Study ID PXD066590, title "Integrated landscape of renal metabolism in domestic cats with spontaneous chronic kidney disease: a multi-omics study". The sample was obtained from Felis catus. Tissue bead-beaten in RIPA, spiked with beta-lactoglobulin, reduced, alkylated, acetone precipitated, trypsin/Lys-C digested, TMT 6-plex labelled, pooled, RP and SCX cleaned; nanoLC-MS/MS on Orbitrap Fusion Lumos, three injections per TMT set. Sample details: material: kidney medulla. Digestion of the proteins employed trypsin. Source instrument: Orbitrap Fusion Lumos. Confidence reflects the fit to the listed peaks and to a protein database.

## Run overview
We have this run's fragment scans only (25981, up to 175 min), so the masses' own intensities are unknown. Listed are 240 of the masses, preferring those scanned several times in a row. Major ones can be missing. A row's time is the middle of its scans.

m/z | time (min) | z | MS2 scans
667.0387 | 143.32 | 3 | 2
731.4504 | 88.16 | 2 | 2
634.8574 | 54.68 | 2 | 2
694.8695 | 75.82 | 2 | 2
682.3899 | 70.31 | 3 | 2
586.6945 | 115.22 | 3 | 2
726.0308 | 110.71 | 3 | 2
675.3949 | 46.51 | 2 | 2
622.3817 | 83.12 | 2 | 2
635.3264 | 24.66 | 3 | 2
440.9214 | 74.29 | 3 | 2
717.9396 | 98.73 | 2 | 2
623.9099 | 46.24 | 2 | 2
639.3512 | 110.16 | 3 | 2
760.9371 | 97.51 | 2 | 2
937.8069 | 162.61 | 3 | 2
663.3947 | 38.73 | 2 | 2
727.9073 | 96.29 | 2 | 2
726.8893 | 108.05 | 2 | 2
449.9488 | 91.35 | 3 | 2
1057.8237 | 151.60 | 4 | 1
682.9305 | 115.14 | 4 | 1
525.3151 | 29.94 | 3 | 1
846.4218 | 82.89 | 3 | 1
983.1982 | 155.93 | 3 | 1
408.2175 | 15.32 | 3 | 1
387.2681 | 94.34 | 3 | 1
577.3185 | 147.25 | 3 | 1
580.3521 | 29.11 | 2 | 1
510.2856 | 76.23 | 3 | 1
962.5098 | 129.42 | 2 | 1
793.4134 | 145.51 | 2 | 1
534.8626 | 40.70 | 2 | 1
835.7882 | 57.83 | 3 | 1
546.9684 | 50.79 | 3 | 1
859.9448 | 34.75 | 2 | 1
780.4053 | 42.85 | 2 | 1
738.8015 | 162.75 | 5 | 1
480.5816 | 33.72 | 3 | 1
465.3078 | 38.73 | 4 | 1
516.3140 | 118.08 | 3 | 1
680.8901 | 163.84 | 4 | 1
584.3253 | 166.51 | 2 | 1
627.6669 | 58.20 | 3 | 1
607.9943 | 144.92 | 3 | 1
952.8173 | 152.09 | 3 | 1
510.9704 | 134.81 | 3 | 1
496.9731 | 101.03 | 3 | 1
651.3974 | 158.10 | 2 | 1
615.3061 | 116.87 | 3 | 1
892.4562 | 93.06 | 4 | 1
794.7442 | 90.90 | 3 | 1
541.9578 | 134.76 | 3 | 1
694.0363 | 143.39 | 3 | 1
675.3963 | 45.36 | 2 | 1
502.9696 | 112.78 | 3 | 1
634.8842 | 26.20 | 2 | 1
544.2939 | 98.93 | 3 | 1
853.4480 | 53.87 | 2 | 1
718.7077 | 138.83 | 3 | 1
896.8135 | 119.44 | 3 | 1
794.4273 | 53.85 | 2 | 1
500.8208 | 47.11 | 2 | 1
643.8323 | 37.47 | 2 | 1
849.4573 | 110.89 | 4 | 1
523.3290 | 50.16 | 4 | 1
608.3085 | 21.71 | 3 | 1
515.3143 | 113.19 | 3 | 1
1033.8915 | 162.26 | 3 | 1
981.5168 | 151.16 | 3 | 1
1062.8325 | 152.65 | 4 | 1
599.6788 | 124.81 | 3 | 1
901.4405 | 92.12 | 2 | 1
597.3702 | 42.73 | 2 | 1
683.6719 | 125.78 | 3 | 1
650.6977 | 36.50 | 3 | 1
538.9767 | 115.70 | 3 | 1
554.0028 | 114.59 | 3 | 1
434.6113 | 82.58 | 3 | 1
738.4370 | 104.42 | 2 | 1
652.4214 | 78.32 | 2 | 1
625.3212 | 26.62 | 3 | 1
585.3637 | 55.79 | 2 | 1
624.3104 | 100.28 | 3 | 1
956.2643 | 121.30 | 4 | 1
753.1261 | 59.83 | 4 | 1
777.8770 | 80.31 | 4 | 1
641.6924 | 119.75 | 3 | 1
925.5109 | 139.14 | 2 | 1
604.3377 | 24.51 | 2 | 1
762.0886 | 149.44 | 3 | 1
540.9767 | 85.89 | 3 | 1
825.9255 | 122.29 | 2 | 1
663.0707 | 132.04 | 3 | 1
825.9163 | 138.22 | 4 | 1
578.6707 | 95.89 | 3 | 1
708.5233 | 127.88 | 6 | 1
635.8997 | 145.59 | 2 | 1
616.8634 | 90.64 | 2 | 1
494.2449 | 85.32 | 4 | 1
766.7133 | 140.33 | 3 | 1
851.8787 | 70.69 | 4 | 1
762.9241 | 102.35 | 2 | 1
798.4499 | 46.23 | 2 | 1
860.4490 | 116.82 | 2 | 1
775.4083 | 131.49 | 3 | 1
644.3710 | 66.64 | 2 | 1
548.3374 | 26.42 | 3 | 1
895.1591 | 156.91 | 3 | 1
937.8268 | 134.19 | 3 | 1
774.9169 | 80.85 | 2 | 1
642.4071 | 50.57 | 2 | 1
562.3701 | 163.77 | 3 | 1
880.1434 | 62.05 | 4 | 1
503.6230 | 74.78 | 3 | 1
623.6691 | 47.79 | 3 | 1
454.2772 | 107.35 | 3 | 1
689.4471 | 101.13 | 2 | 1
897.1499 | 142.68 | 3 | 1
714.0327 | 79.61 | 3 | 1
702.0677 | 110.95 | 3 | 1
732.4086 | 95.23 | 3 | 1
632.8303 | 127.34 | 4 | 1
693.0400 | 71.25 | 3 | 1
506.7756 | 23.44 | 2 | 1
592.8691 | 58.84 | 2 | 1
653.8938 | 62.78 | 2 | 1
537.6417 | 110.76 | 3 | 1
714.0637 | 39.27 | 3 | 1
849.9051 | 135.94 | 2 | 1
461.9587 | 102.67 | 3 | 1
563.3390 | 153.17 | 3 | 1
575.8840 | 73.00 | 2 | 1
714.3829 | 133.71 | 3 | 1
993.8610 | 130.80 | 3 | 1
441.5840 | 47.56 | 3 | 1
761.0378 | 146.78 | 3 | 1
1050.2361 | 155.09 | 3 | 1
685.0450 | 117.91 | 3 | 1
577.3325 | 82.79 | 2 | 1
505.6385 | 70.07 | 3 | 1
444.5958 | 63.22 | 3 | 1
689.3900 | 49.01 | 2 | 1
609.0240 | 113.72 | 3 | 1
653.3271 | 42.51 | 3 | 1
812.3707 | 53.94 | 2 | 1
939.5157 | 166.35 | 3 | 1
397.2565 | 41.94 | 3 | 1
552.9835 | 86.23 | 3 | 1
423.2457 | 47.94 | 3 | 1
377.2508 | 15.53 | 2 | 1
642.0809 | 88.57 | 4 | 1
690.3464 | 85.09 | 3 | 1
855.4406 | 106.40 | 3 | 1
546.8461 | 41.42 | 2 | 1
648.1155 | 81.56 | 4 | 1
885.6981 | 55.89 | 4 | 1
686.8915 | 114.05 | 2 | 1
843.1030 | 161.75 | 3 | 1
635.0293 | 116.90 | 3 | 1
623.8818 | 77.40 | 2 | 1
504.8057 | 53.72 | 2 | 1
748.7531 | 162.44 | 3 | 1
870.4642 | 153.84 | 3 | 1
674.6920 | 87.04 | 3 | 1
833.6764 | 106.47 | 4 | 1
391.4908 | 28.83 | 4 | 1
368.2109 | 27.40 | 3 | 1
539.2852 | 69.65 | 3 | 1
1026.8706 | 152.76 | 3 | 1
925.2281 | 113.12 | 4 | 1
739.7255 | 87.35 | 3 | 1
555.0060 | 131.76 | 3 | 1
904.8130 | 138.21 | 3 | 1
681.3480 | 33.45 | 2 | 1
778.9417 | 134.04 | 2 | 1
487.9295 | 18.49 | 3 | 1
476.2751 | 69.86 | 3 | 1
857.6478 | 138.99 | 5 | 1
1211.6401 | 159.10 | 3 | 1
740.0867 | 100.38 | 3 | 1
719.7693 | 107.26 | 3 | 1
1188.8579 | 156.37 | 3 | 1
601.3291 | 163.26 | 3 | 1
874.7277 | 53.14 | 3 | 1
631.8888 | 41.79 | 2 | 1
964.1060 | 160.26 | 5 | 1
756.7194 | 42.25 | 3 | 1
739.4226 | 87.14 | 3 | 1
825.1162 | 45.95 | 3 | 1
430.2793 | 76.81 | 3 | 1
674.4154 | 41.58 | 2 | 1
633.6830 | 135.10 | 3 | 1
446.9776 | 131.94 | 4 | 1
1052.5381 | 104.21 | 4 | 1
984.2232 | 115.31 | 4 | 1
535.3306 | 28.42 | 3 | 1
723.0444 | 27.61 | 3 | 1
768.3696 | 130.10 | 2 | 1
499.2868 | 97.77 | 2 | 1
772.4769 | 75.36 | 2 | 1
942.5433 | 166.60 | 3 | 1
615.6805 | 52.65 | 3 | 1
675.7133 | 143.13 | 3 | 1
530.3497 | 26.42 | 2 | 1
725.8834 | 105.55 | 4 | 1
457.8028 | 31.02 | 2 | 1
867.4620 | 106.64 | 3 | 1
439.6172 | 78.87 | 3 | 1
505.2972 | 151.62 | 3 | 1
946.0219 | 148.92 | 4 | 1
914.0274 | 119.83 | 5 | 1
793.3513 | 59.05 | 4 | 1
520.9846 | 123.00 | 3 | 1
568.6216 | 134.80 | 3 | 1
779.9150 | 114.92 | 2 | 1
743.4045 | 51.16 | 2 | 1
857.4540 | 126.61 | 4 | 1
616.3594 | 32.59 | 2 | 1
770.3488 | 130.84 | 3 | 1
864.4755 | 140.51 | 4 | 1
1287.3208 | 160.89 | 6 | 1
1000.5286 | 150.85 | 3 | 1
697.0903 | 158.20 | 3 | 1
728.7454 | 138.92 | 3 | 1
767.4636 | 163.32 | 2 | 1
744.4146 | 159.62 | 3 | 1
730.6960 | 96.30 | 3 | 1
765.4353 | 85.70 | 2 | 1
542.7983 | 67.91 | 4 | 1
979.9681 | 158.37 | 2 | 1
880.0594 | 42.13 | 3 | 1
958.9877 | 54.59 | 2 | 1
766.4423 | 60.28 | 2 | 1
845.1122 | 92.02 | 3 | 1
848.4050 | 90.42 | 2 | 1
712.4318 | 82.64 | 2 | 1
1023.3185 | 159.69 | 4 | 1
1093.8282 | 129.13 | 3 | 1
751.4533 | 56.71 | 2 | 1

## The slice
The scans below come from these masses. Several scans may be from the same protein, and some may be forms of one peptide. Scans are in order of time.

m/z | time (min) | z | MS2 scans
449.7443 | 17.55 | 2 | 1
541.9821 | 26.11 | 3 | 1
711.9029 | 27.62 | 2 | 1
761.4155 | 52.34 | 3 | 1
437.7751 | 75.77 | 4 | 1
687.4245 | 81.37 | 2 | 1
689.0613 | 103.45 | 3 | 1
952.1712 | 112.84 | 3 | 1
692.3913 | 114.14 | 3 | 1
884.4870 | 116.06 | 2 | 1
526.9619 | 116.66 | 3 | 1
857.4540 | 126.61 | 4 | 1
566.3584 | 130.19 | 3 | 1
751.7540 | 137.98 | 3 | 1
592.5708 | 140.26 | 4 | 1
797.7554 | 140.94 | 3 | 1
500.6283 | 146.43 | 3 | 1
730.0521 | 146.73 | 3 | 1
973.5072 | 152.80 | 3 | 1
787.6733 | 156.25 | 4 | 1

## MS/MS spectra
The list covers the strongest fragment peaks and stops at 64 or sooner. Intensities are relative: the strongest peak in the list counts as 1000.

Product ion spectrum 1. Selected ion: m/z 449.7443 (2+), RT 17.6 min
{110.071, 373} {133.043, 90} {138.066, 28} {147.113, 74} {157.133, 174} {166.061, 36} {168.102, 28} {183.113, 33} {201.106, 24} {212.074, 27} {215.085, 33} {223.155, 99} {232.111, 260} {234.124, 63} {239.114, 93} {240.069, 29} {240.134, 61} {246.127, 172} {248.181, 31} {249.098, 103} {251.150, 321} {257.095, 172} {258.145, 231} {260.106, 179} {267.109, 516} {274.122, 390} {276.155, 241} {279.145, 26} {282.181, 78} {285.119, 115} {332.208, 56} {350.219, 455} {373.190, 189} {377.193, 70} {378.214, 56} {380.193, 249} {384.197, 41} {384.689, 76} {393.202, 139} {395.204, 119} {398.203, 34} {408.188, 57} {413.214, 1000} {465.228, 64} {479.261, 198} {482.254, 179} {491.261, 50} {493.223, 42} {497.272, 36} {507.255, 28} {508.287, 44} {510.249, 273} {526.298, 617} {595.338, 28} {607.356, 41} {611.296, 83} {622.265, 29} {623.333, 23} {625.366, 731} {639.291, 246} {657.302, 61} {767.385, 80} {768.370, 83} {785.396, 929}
Proposed peptide: no peptide assigned

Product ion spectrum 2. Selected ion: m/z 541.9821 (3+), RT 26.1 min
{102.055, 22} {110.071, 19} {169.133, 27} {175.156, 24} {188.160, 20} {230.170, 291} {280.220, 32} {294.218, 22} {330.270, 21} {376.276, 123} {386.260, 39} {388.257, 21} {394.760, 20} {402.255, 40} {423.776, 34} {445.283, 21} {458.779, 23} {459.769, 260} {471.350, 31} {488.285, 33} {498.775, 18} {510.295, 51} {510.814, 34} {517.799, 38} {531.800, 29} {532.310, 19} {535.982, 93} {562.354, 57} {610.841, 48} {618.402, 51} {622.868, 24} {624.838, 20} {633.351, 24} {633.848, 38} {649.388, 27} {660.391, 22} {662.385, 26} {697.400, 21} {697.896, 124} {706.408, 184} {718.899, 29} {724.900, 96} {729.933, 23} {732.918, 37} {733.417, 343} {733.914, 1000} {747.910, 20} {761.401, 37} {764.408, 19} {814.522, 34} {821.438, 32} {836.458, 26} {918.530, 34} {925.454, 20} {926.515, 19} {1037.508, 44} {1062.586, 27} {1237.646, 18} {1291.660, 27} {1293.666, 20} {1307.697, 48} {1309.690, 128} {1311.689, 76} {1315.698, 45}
Proposed peptide: [+229.1629]-K[+229.1629]SEDGSWK[+229.1629], 99%
Source protein: Acyl-coenzyme A thioesterase THEM4 (THEM4, A0ABI7ZEE3)
Fragment matches:
230.170	cleaved tag
459.769	b_4++
706.408	y_4
376.276	y_1
535.982	precursor-H2O+++
562.354	y_2
1037.508	y_7
402.255	b_3++
918.530	b_4
488.285	b_5++
821.438	y_5
531.800	b_6++
649.388	y_3
1062.586	b_6
102.055	imm E
294.218	b_1++
624.838	b_7++

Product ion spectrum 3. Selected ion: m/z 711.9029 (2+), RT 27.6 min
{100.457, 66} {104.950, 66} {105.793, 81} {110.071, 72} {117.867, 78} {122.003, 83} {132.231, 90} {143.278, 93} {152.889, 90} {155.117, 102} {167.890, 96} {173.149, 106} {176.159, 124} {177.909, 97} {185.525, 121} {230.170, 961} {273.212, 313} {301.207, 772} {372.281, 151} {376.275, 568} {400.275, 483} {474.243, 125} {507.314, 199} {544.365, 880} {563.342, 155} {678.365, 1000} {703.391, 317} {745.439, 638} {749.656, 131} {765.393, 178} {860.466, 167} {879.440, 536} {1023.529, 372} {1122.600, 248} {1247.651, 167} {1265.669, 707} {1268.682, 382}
Proposed peptide: [+229.1629]-AVYDSNPAK[+229.1629], 99%
Source protein: Glycolipid transfer protein (GLTP, A0ABI7Y583)
Fragment matches:
678.365	b_4
230.170	cleaved tag
544.365	y_3
301.207	b_1
745.439	y_5
376.275	y_1
879.440	b_6
400.275	b_2
1023.529	y_7
703.391	precursor-NH3++
273.212	a_1
1122.600	y_8
765.393	b_5
860.466	y_6
563.342	b_3
372.281	a_2

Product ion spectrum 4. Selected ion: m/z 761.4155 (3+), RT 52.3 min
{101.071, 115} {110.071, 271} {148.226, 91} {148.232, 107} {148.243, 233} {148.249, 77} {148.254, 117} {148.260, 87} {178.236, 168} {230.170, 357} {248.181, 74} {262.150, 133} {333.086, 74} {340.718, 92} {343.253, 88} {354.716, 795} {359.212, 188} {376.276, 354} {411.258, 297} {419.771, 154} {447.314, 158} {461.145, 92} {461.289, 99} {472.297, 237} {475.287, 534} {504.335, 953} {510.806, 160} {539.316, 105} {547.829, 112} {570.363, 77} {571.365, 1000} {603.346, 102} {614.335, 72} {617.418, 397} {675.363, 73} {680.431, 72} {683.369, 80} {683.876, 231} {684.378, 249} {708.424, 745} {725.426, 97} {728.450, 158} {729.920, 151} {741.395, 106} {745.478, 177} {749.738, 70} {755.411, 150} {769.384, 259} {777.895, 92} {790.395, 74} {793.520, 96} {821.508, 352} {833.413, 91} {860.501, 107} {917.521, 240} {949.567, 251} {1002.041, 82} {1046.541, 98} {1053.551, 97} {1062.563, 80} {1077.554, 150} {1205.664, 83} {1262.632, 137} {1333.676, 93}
Proposed peptide: unidentified

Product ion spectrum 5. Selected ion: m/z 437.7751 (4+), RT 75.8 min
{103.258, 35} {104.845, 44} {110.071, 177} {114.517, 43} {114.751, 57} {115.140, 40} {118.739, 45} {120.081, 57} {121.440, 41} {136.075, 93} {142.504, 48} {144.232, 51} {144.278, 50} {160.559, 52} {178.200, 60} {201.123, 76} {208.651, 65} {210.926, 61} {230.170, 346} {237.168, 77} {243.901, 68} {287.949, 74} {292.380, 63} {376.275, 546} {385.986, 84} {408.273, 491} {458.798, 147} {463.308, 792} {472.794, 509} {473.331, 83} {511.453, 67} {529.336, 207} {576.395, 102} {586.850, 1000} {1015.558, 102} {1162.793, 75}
Proposed peptide: [+229.1629]-LK[+229.1629]DELDISK[+229.1629], 99%
Source protein: B-cell receptor-associated protein (BCAP31, A0ABI7VTQ7)
Fragment matches:
586.850	b_6++
463.308	y_2
376.275	y_1
472.794	b_4++
408.273	b_3++
230.170	cleaved tag
529.336	b_5++
576.395	y_3
201.123	int. IS

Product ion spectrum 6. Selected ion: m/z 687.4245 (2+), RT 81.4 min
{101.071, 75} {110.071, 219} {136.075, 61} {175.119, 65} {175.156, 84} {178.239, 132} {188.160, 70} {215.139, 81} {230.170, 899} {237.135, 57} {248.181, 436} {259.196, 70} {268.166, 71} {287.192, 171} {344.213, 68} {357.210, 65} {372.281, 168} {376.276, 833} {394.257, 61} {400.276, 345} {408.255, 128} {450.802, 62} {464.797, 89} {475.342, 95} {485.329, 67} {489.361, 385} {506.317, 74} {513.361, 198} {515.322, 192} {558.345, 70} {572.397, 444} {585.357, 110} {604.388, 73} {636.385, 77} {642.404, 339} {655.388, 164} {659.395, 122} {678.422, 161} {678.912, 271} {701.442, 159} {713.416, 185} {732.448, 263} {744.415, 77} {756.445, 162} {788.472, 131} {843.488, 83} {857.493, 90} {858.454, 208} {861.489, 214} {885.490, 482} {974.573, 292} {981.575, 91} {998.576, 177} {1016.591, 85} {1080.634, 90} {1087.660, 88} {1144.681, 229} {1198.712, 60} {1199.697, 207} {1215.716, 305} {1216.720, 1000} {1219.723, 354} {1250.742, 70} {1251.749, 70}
Proposed peptide: [+229.1629]-GLLENELK[+229.1629], 99%
Source protein: LIM and cysteine rich domains 1 (LMCD1, A0ABI7VXJ9)
Fragment matches:
230.170	cleaved tag
376.276	y_1
885.490	b_6
489.361	y_2
400.276	b_2
642.404	b_4
974.573	y_6
678.912	precursor-NH3++
732.448	y_4
861.489	y_5
513.361	b_3
998.576	b_7
287.192	b_1
372.281	a_2
756.445	b_5
678.422	precursor-H2O++
857.493	a_6
1087.660	y_7
259.196	a_1

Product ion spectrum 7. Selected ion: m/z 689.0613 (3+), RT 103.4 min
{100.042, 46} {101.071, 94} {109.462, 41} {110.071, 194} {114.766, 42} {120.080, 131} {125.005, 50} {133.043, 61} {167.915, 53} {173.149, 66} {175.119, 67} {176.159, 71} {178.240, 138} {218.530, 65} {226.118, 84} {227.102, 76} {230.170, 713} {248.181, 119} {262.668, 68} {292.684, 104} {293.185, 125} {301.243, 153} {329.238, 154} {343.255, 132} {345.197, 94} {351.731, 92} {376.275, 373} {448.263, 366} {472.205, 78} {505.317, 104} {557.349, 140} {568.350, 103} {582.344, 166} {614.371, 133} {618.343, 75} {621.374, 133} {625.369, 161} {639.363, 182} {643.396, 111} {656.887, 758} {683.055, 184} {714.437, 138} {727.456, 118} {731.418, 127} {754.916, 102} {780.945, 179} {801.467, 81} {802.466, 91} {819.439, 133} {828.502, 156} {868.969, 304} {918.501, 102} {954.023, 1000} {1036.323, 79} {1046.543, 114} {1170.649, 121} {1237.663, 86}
Proposed peptide: [+229.1629]-VVEGLTINDFSREK[+229.1629], 99%
Source protein: Malate dehydrogenase, cytoplasmic (MDH1, Q7YRU4)
Fragment matches:
230.170	cleaved tag
376.275	y_1
448.263	y_5++
868.969	y_13++
683.055	precursor-H2O+++
828.502	b_6
329.238	b_1
301.243	a_1
557.349	b_3
614.371	b_4
819.439	y_12++
120.080	imm F
731.418	y_4-NH3
1170.649	b_9
727.456	b_5
505.317	y_2
754.916	y_11++
1237.663	y_8

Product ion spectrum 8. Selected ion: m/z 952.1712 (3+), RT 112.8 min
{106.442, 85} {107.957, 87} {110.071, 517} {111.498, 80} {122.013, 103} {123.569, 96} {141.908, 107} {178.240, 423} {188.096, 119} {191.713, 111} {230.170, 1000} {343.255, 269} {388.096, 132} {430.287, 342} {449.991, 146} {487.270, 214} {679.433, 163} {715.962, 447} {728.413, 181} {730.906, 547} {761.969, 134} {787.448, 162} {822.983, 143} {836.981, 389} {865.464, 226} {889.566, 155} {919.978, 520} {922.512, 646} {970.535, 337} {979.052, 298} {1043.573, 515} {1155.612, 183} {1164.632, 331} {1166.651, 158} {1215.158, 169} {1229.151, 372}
Proposed peptide: [+229.1629]-LSPGTSDTK[+229.1629]DLVGNIEQNEHAGI as its M+1 isotope, 90%
Source protein: Mannose receptor C-type 1 (MRC1, A0ABI7XE34)
Fragment matches:
230.170	cleaved tag
922.512	b_14++
730.906	b_10++
110.071	imm H
1043.573	b_16++
836.981	b_12++
1229.151	b_19++
430.287	b_2
970.535	b_15-NH3++
1164.632	b_18++
979.052	b_15++
343.255	b_1
1155.612	b_18-H2O++
787.448	b_11++

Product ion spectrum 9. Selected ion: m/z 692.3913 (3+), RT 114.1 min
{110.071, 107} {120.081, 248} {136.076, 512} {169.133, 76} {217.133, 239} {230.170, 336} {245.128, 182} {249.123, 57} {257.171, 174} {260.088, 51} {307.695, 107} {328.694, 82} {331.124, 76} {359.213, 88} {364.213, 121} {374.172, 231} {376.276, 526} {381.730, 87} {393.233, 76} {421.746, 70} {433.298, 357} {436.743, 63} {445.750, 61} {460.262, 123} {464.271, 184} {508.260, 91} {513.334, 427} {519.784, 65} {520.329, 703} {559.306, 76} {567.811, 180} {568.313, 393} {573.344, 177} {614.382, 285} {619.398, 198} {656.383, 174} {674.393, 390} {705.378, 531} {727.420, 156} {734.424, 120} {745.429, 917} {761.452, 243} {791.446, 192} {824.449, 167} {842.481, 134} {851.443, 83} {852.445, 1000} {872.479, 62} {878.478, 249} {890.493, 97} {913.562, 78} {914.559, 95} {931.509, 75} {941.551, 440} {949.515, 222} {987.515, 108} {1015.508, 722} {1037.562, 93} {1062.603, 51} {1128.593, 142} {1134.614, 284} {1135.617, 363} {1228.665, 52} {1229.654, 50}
Proposed peptide: [+229.1629]-ETITAPVPFEFTHK[+229.1629], 99%
Source protein: Elongation factor G, mitochondrial (GFM1, A0ABI7WXX5)
Fragment matches:
745.429	b_5
376.276	y_1
941.551	b_7
513.334	y_2
674.393	b_4
1135.617	y_7 13C
230.170	cleaved tag
614.382	y_3
1134.614	y_7
120.081	imm F
761.452	y_4
374.172	int. PFE
567.811	y_7++
573.344	b_3
656.383	b_4-H2O
257.171	y_2++
727.420	b_5-H2O
842.481	b_6
460.262	b_2
307.695	y_3++
110.071	imm H
890.493	y_5
1037.562	y_6
359.213	b_1
913.562	a_7
436.743	y_5-H2O++
872.479	y_5-H2O
445.750	y_5++

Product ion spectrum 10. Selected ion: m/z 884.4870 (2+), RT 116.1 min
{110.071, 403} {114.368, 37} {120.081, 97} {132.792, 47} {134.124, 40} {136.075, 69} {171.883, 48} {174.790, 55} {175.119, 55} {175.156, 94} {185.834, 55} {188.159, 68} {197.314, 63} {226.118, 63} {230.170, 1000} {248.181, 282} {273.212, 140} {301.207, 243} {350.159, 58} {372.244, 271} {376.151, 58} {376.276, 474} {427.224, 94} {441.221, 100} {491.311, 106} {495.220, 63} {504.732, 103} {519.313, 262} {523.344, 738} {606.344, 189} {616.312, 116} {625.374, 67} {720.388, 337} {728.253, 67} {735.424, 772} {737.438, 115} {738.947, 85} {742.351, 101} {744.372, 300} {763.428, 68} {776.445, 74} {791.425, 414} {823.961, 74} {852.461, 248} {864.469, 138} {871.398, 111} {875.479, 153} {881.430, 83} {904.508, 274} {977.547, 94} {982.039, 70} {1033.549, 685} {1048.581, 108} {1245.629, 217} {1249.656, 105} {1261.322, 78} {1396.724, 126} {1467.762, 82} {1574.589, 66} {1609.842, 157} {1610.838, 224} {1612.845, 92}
Proposed peptide: [+229.1629]-AAFSNALEPDFK[+229.1629], 99%
Source protein: Dystroglycan 1 (DAG1, A0ABI7ZVM0)
Fragment matches:
230.170	cleaved tag
735.424	y_4
523.344	y_2
1033.549	b_8
376.276	y_1
791.425	b_6
720.388	b_5
904.508	b_7
372.244	b_2
519.313	b_3
301.207	b_1
1245.629	b_10
606.344	b_4
875.479	precursor-H2O++
273.212	a_1
864.469	y_5
1396.724	y_10
1048.581	y_7
1249.656	y_9
120.081	imm F
977.547	y_6
1467.762	y_11
763.428	a_6

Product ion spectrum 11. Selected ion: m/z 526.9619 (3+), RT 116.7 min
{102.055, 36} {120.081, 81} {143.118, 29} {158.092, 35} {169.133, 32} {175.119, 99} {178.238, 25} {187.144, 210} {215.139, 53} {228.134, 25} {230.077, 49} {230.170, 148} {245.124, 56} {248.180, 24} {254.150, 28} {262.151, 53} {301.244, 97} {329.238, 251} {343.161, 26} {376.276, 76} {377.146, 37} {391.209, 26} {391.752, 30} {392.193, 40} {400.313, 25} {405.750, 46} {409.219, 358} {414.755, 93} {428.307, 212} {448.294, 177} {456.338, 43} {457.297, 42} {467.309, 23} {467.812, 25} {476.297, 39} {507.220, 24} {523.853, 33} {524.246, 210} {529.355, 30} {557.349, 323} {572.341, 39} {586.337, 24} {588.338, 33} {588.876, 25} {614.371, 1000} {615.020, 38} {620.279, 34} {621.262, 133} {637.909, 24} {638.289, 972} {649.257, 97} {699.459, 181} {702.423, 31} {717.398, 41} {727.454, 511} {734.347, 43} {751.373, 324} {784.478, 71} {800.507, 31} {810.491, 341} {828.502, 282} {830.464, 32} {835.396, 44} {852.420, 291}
Compared with scan 7, this peptide measures about 486.30 Da lighter. Recurring here: that scan's b_1, b_3, b_4, b_5 and b_6. Moved by the same mass: scan 7's y_8 to 751.373 (y_6 here).
Proposed peptide: [+229.1629]-VVEGLTINDFSR, 99%
Source protein: Malate dehydrogenase, cytoplasmic (MDH1, Q7YRU4)
Fragment matches:
614.371	b_4
638.289	y_5
727.454	b_5
409.219	y_3
810.491	b_6-H2O
751.373	y_6
557.349	b_3
852.420	y_7
828.502	b_6
329.238	b_1
428.307	b_2
524.246	y_4
187.144	int. LT-CO
699.459	a_5
230.170	cleaved tag
621.262	y_5-NH3
175.119	y_1
301.244	a_1
120.081	imm F
245.124	y_2-NH3
262.151	y_2
215.139	int. LT
230.077	int. ND
835.396	y_7-NH3
734.347	y_6-NH3
392.193	y_3-NH3
377.146	int. NDF
102.055	imm E
158.092	y_1-NH3
620.279	y_5-H2O
800.507	a_6
529.355	a_3
391.209	y_3-H2O
343.161	int. IND
228.134	int. IN
400.313	a_2
507.220	y_4-NH3

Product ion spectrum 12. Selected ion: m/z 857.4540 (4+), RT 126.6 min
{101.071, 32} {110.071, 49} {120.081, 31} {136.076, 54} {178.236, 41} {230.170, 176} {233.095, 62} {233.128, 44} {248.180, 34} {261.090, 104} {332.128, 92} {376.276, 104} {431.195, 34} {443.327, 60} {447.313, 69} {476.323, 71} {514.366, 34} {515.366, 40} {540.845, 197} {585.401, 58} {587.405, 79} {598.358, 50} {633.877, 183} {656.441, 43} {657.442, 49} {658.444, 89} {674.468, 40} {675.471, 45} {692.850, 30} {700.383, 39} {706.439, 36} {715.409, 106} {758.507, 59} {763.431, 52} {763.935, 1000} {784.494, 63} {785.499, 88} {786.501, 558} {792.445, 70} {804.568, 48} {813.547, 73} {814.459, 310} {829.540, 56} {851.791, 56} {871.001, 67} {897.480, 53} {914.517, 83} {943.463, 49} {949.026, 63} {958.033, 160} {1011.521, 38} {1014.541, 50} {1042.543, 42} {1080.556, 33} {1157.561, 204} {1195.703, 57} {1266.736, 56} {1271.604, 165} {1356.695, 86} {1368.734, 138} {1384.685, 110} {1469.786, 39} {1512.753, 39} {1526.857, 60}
Proposed peptide: MEAVLRENVDNLQSSLTPYADEFK[+229.1629]AK[+229.1629], 99%
Source protein: Apolipoprotein A-IV (APOA4, M3W955)
Fragment matches:
763.935	y_9++
814.459	y_10++
1157.561	b_10
540.845	y_5++
633.877	y_7++
230.170	cleaved tag
1271.604	b_11
958.033	y_13++
1384.685	b_12
715.409	y_8++
261.090	b_2
376.276	y_1
332.128	b_3
1356.695	a_12
914.517	y_12++
476.323	y_4++
447.313	y_2
871.001	y_11++
949.026	y_13-H2O++
233.095	a_2
1526.857	y_9
1195.703	y_6
1266.736	y_7
136.076	imm Y
598.358	y_6++
1014.541	a_9
943.463	b_8
804.568	y_3
1042.543	b_9
1512.753	b_13
700.383	b_6
431.195	b_4
101.071	imm Q
120.081	imm F
692.850	b_12++

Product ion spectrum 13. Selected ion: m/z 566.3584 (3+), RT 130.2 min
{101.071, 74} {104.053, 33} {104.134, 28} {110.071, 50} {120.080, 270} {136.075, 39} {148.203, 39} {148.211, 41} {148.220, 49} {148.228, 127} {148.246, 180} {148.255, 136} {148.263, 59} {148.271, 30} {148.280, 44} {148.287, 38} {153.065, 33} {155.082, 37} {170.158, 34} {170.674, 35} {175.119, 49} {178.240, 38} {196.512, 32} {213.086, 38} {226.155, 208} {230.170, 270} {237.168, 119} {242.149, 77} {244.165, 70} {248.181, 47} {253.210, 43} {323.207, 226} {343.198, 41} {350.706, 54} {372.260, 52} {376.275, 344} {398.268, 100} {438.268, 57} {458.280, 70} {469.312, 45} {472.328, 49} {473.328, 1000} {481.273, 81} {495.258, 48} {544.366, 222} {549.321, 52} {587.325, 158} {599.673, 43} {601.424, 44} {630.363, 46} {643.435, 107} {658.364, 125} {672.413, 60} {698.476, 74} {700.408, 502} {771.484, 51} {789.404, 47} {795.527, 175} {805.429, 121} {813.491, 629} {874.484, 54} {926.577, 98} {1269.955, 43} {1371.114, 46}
Proposed peptide: [+229.1629]-EVELIIQVAPK[+229.1629], 99%
Source protein: Ig-like domain-containing protein (VCAM1, A0ABI7Z2Z2)
Fragment matches:
473.328	y_2
813.491	b_5
700.408	b_4
376.275	y_1
230.170	cleaved tag
544.366	y_3
587.325	b_3
237.168	y_2++
643.435	y_4
926.577	b_6
242.149	int. IQ
101.071	imm Q
458.280	b_2
672.413	a_4

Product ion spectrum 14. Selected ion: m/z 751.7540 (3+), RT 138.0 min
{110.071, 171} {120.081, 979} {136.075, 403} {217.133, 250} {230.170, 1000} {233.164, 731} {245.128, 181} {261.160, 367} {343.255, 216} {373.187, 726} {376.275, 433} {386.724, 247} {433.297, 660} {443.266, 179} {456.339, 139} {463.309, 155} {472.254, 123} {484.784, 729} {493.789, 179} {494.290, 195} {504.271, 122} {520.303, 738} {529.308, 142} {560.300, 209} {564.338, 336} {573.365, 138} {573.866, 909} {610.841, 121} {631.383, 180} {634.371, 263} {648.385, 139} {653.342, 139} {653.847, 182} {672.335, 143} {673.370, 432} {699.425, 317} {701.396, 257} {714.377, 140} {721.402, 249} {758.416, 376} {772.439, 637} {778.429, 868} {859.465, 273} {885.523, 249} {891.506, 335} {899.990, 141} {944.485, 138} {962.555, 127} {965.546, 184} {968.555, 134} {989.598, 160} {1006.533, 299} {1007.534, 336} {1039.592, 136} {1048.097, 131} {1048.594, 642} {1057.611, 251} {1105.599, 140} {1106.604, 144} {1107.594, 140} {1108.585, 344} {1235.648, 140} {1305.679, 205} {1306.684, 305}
Proposed peptide: [+229.1629]-SQDIVLTAYAALGSNSGK[+229.1629], 99%
Source protein: NADP-dependent oxidoreductase domain-containing protein (AKR1C3, A0ABI7XTY8)
Fragment matches:
230.170	cleaved tag
778.429	y_6
433.297	y_2
772.439	b_5
376.275	y_1
673.370	b_4
136.075	imm Y
891.506	y_7
634.371	y_4
1057.611	b_8
721.402	y_5
885.523	b_6
1039.592	b_8-H2O
968.555	b_7-H2O
962.555	y_8

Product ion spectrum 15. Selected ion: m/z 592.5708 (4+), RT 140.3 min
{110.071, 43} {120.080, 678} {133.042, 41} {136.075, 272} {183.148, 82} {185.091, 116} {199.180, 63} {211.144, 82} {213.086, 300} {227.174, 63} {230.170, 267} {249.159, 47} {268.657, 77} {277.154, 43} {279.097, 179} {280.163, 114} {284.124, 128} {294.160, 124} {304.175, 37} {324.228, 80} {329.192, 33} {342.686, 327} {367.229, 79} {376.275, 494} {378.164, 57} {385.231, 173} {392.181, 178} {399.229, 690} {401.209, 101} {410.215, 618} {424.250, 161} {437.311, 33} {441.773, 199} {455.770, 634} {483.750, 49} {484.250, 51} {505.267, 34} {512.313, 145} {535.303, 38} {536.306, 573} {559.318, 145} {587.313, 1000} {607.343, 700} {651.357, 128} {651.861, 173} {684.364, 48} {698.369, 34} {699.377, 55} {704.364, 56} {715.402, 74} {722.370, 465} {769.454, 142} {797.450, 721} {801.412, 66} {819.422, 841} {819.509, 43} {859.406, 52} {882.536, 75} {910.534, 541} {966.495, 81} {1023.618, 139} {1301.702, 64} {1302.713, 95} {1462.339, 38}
Proposed peptide: unidentified
Several fragments fit a peptide of similar m/z: [+229.1629]-HGYPLIIYDVFPDAC[+57.0215]K[+229.1629], charge 4, m/z 592.32; its peaks: y_1 376.275, b_2 424.250, y_2 536.306, b_3 587.313, y_3 607.343, b_4 684.364, y_4 722.370, b_5 797.450, y_5 819.422, b_6 910.534, y_6 966.495, b_7 1023.618, b_9 1301.702

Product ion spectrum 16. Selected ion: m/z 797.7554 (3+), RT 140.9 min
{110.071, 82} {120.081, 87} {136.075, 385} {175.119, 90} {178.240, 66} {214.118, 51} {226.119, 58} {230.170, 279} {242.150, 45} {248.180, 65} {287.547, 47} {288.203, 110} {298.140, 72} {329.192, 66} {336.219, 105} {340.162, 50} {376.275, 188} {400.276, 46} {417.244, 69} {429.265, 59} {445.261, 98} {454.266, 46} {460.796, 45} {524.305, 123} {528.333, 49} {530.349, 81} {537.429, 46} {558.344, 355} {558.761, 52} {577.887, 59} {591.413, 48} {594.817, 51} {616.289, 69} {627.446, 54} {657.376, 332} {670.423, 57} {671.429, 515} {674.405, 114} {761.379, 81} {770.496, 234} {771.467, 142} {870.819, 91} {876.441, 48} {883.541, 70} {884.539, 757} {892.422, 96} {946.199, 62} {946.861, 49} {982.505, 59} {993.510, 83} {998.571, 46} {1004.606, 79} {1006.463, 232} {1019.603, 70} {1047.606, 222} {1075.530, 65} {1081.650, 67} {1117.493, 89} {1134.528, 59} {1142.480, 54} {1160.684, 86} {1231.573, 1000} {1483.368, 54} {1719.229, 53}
Proposed peptide: [+229.1629]-TNLIVNYLPQNMTQDELR, 99%
Source protein: ELAV-like protein (ELAVL1, A0ABI8AG74)
Fragment matches:
1231.573	y_10
884.539	b_6
671.429	b_4
136.075	imm Y
558.344	b_3
230.170	cleaved tag
770.496	b_5
1006.463	y_8
1047.606	b_7
288.203	y_2
445.261	b_2
892.422	y_7
175.119	y_1
1117.493	y_9-NH3
1160.684	b_8
761.379	y_6
530.349	a_3
1019.603	a_7
417.244	y_3
616.289	y_10++
1134.528	y_9
226.119	int. PQ
558.761	y_9-H2O++
214.118	int. VN
340.162	int. PQN

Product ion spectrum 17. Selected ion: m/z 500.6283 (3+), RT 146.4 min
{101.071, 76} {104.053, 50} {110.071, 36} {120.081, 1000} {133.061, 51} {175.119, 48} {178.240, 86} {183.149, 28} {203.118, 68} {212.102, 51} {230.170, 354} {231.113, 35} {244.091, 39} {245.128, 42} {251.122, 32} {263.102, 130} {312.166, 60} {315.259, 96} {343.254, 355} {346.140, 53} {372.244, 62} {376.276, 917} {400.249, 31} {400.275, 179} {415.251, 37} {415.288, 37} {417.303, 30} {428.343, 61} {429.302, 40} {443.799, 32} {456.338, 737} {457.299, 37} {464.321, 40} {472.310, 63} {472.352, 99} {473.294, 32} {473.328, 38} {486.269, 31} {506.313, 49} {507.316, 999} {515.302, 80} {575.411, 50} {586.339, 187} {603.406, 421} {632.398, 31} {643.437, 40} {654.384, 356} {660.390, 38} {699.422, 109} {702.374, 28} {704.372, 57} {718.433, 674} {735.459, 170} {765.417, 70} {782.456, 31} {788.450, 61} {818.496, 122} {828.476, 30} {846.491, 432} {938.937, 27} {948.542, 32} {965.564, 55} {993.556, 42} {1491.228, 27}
Proposed peptide: [+229.1629]-LLFDQFMK[+229.1629], 99%
Source protein: Acyl-coenzyme A thioesterase THEM4 (THEM4, A0ABI7ZEE3)
Fragment matches:
120.081	imm F
507.316	y_2
376.276	y_1
456.338	b_2
718.433	b_4
846.491	b_5
603.406	b_3
654.384	y_3
343.254	b_1
230.170	cleaved tag
263.102	int. FD
818.496	a_5
315.259	a_1
101.071	imm Q
765.417	y_4-NH3
428.343	a_2
965.564	a_6
104.053	imm M
575.411	a_3
993.556	b_6
244.091	int. DQ
828.476	b_5-H2O

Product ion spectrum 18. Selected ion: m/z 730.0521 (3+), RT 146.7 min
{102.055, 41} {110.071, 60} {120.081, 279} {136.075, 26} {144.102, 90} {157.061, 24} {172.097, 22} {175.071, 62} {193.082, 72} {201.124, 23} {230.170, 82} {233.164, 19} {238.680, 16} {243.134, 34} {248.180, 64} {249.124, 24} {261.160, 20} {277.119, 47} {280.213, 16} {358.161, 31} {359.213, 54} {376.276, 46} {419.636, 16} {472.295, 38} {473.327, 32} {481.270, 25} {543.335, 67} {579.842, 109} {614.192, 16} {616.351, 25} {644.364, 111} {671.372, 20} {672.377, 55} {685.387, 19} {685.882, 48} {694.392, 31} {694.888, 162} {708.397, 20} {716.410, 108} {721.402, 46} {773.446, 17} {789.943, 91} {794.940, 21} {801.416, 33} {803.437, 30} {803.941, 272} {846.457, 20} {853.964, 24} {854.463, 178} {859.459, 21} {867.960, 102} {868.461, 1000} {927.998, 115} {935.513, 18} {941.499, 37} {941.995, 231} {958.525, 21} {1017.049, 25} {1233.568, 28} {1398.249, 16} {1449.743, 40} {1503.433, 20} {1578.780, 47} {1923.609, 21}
Proposed peptide: [+229.1629]-ELAEEK[+229.1629]ETAFEFLSS, 99%
Source protein: Malate dehydrogenase, cytoplasmic (MDH1, Q7YRU4)
Fragment matches:
868.461	b_11++
120.081	imm F
803.941	b_10++
941.995	b_12++
694.888	b_8++
644.364	b_7++
579.842	b_6++
230.170	cleaved tag
193.082	y_2
543.335	b_3
175.071	y_2-H2O
672.377	b_4
359.213	b_1
685.882	b_8-H2O++
277.119	int. FE
721.402	b_9-H2O++
102.055	imm E
472.295	b_2
801.416	b_5
616.351	int. EEK[+229.1629]
249.124	int. FE-CO
201.124	int. LS
794.940	b_10-H2O++
859.459	b_11-H2O++
261.160	int. FL
233.164	int. FL-CO

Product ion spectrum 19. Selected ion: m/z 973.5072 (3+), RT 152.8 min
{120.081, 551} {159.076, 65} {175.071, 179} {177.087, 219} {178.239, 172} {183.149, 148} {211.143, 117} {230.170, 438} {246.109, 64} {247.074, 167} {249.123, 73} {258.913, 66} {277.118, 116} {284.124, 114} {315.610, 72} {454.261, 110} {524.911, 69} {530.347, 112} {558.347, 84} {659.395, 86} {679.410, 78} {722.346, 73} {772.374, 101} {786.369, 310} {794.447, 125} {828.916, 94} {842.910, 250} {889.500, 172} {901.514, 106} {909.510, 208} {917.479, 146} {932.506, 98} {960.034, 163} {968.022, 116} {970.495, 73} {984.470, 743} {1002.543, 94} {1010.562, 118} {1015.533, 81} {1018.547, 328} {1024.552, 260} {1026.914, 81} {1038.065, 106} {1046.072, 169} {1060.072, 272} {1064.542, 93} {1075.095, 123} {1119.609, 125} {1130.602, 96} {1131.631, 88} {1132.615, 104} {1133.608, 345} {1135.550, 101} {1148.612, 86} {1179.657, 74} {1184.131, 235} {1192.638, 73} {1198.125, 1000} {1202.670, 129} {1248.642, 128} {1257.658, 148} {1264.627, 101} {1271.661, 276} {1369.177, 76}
Proposed peptide: MDLTAK[+229.1629]ELAEEK[+229.1629]ETAFEFLSSA, 99%
Source protein: Malate dehydrogenase, cytoplasmic (MDH1, Q7YRU4)
Fragment matches:
1198.125	b_17++
120.081	imm F
230.170	cleaved tag
1133.608	b_16++
1018.547	b_7
1271.661	b_18++
1060.072	b_15++
1024.552	b_14++
177.087	y_2
909.510	b_12++
889.500	b_6
247.074	b_2
1202.670	b_9
530.347	int. TAK[+229.1629]
1131.631	b_8
659.395	int. TAK[+229.1629]E
558.347	int. AK[+229.1629]E
159.076	y_2-H2O
246.109	y_3-H2O

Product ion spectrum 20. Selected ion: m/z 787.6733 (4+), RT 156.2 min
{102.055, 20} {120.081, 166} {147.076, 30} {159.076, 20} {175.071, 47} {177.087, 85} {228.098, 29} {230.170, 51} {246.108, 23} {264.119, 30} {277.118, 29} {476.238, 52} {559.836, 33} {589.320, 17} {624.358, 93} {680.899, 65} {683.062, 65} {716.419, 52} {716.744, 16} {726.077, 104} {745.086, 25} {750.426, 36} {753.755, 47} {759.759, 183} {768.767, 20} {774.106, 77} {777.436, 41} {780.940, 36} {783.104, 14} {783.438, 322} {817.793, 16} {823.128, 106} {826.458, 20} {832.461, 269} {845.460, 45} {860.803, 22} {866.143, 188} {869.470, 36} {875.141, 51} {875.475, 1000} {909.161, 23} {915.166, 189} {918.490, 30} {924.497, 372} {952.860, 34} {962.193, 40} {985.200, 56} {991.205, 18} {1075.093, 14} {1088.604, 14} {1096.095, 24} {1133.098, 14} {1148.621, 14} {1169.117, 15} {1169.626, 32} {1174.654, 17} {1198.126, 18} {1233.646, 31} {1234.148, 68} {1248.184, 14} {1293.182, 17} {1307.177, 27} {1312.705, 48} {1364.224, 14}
Relative to scan 19, this peptide measures about 229.16 Da heavier. Shared peaks include that scan's y_2. Shifted by that mass, divided by the ion's charge: that scan's b_2 to 476.238, b_15++ to 1174.654, b_16++ to 1248.184, b_17++ to 1312.705.
Proposed peptide: [+229.1629]-MDLTAK[+229.1629]ELAEEK[+229.1629]ETAFEFLSSA, 99%
Source protein: Malate dehydrogenase, cytoplasmic (MDH1, Q7YRU4)
Fragment matches:
875.475	b_17+++
924.497	b_18+++
783.438	b_15+++
832.461	b_16+++
759.759	b_14+++
120.081	imm F
726.077	b_13+++
624.358	b_7++
177.087	y_2
680.899	b_8++
683.062	b_12+++
716.419	b_9++
476.238	b_2
230.170	cleaved tag
1312.705	b_17++
175.071	int. SS
845.460	b_11++
962.193	b_19+++
780.940	b_10++
559.836	b_6++
264.119	y_3
147.076	int. SS-CO
277.118	int. FE
246.108	y_3-H2O
159.076	y_2-H2O
102.055	imm E
991.205	b_20+++
589.320	b_3
1174.654	b_15++
1248.184	b_16++
1088.604	b_13++

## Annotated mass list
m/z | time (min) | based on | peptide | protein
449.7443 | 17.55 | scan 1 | no label | -
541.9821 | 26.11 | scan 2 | [+229.1629]-K[+229.1629]SEDGSWK[+229.1629] | THEM4
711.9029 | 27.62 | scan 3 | [+229.1629]-AVYDSNPAK[+229.1629] | GLTP
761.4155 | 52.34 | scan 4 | no label | -
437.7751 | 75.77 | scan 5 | [+229.1629]-LK[+229.1629]DELDISK[+229.1629] | BCAP31
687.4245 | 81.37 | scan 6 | [+229.1629]-GLLENELK[+229.1629] | LMCD1
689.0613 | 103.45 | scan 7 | [+229.1629]-VVEGLTINDFSREK[+229.1629] | MDH1
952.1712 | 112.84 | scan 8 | [+229.1629]-LSPGTSDTK[+229.1629]DLVGNIEQNEHAGI as its M+1 isotope | MRC1
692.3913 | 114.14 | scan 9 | [+229.1629]-ETITAPVPFEFTHK[+229.1629] | GFM1
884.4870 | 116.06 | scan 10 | [+229.1629]-AAFSNALEPDFK[+229.1629] | DAG1
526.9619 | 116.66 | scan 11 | [+229.1629]-VVEGLTINDFSR | MDH1
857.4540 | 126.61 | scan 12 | MEAVLRENVDNLQSSLTPYADEFK[+229.1629]AK[+229.1629] | APOA4
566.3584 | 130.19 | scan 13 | [+229.1629]-EVELIIQVAPK[+229.1629] | VCAM1
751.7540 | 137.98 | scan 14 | [+229.1629]-SQDIVLTAYAALGSNSGK[+229.1629] | AKR1C3
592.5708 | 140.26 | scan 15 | no label | -
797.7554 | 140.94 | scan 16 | [+229.1629]-TNLIVNYLPQNMTQDELR | ELAVL1
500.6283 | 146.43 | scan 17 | [+229.1629]-LLFDQFMK[+229.1629] | THEM4
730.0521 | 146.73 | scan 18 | [+229.1629]-ELAEEK[+229.1629]ETAFEFLSS | MDH1
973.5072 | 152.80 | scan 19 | MDLTAK[+229.1629]ELAEEK[+229.1629]ETAFEFLSSA | MDH1
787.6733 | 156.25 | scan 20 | [+229.1629]-MDLTAK[+229.1629]ELAEEK[+229.1629]ETAFEFLSSA | MDH1

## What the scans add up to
- Scans 2 and 17: 2 peptides of Acyl-coenzyme A thioesterase THEM4 (THEM4, A0ABI7ZEE3). These scans cover residues 102-117 of its 282 residues.
- Scans 7, 11, 18, 19 and 20: 4 peptides of Malate dehydrogenase, cytoplasmic (MDH1, Q7YRU4). These scans cover residues 299-334 of its 334 residues.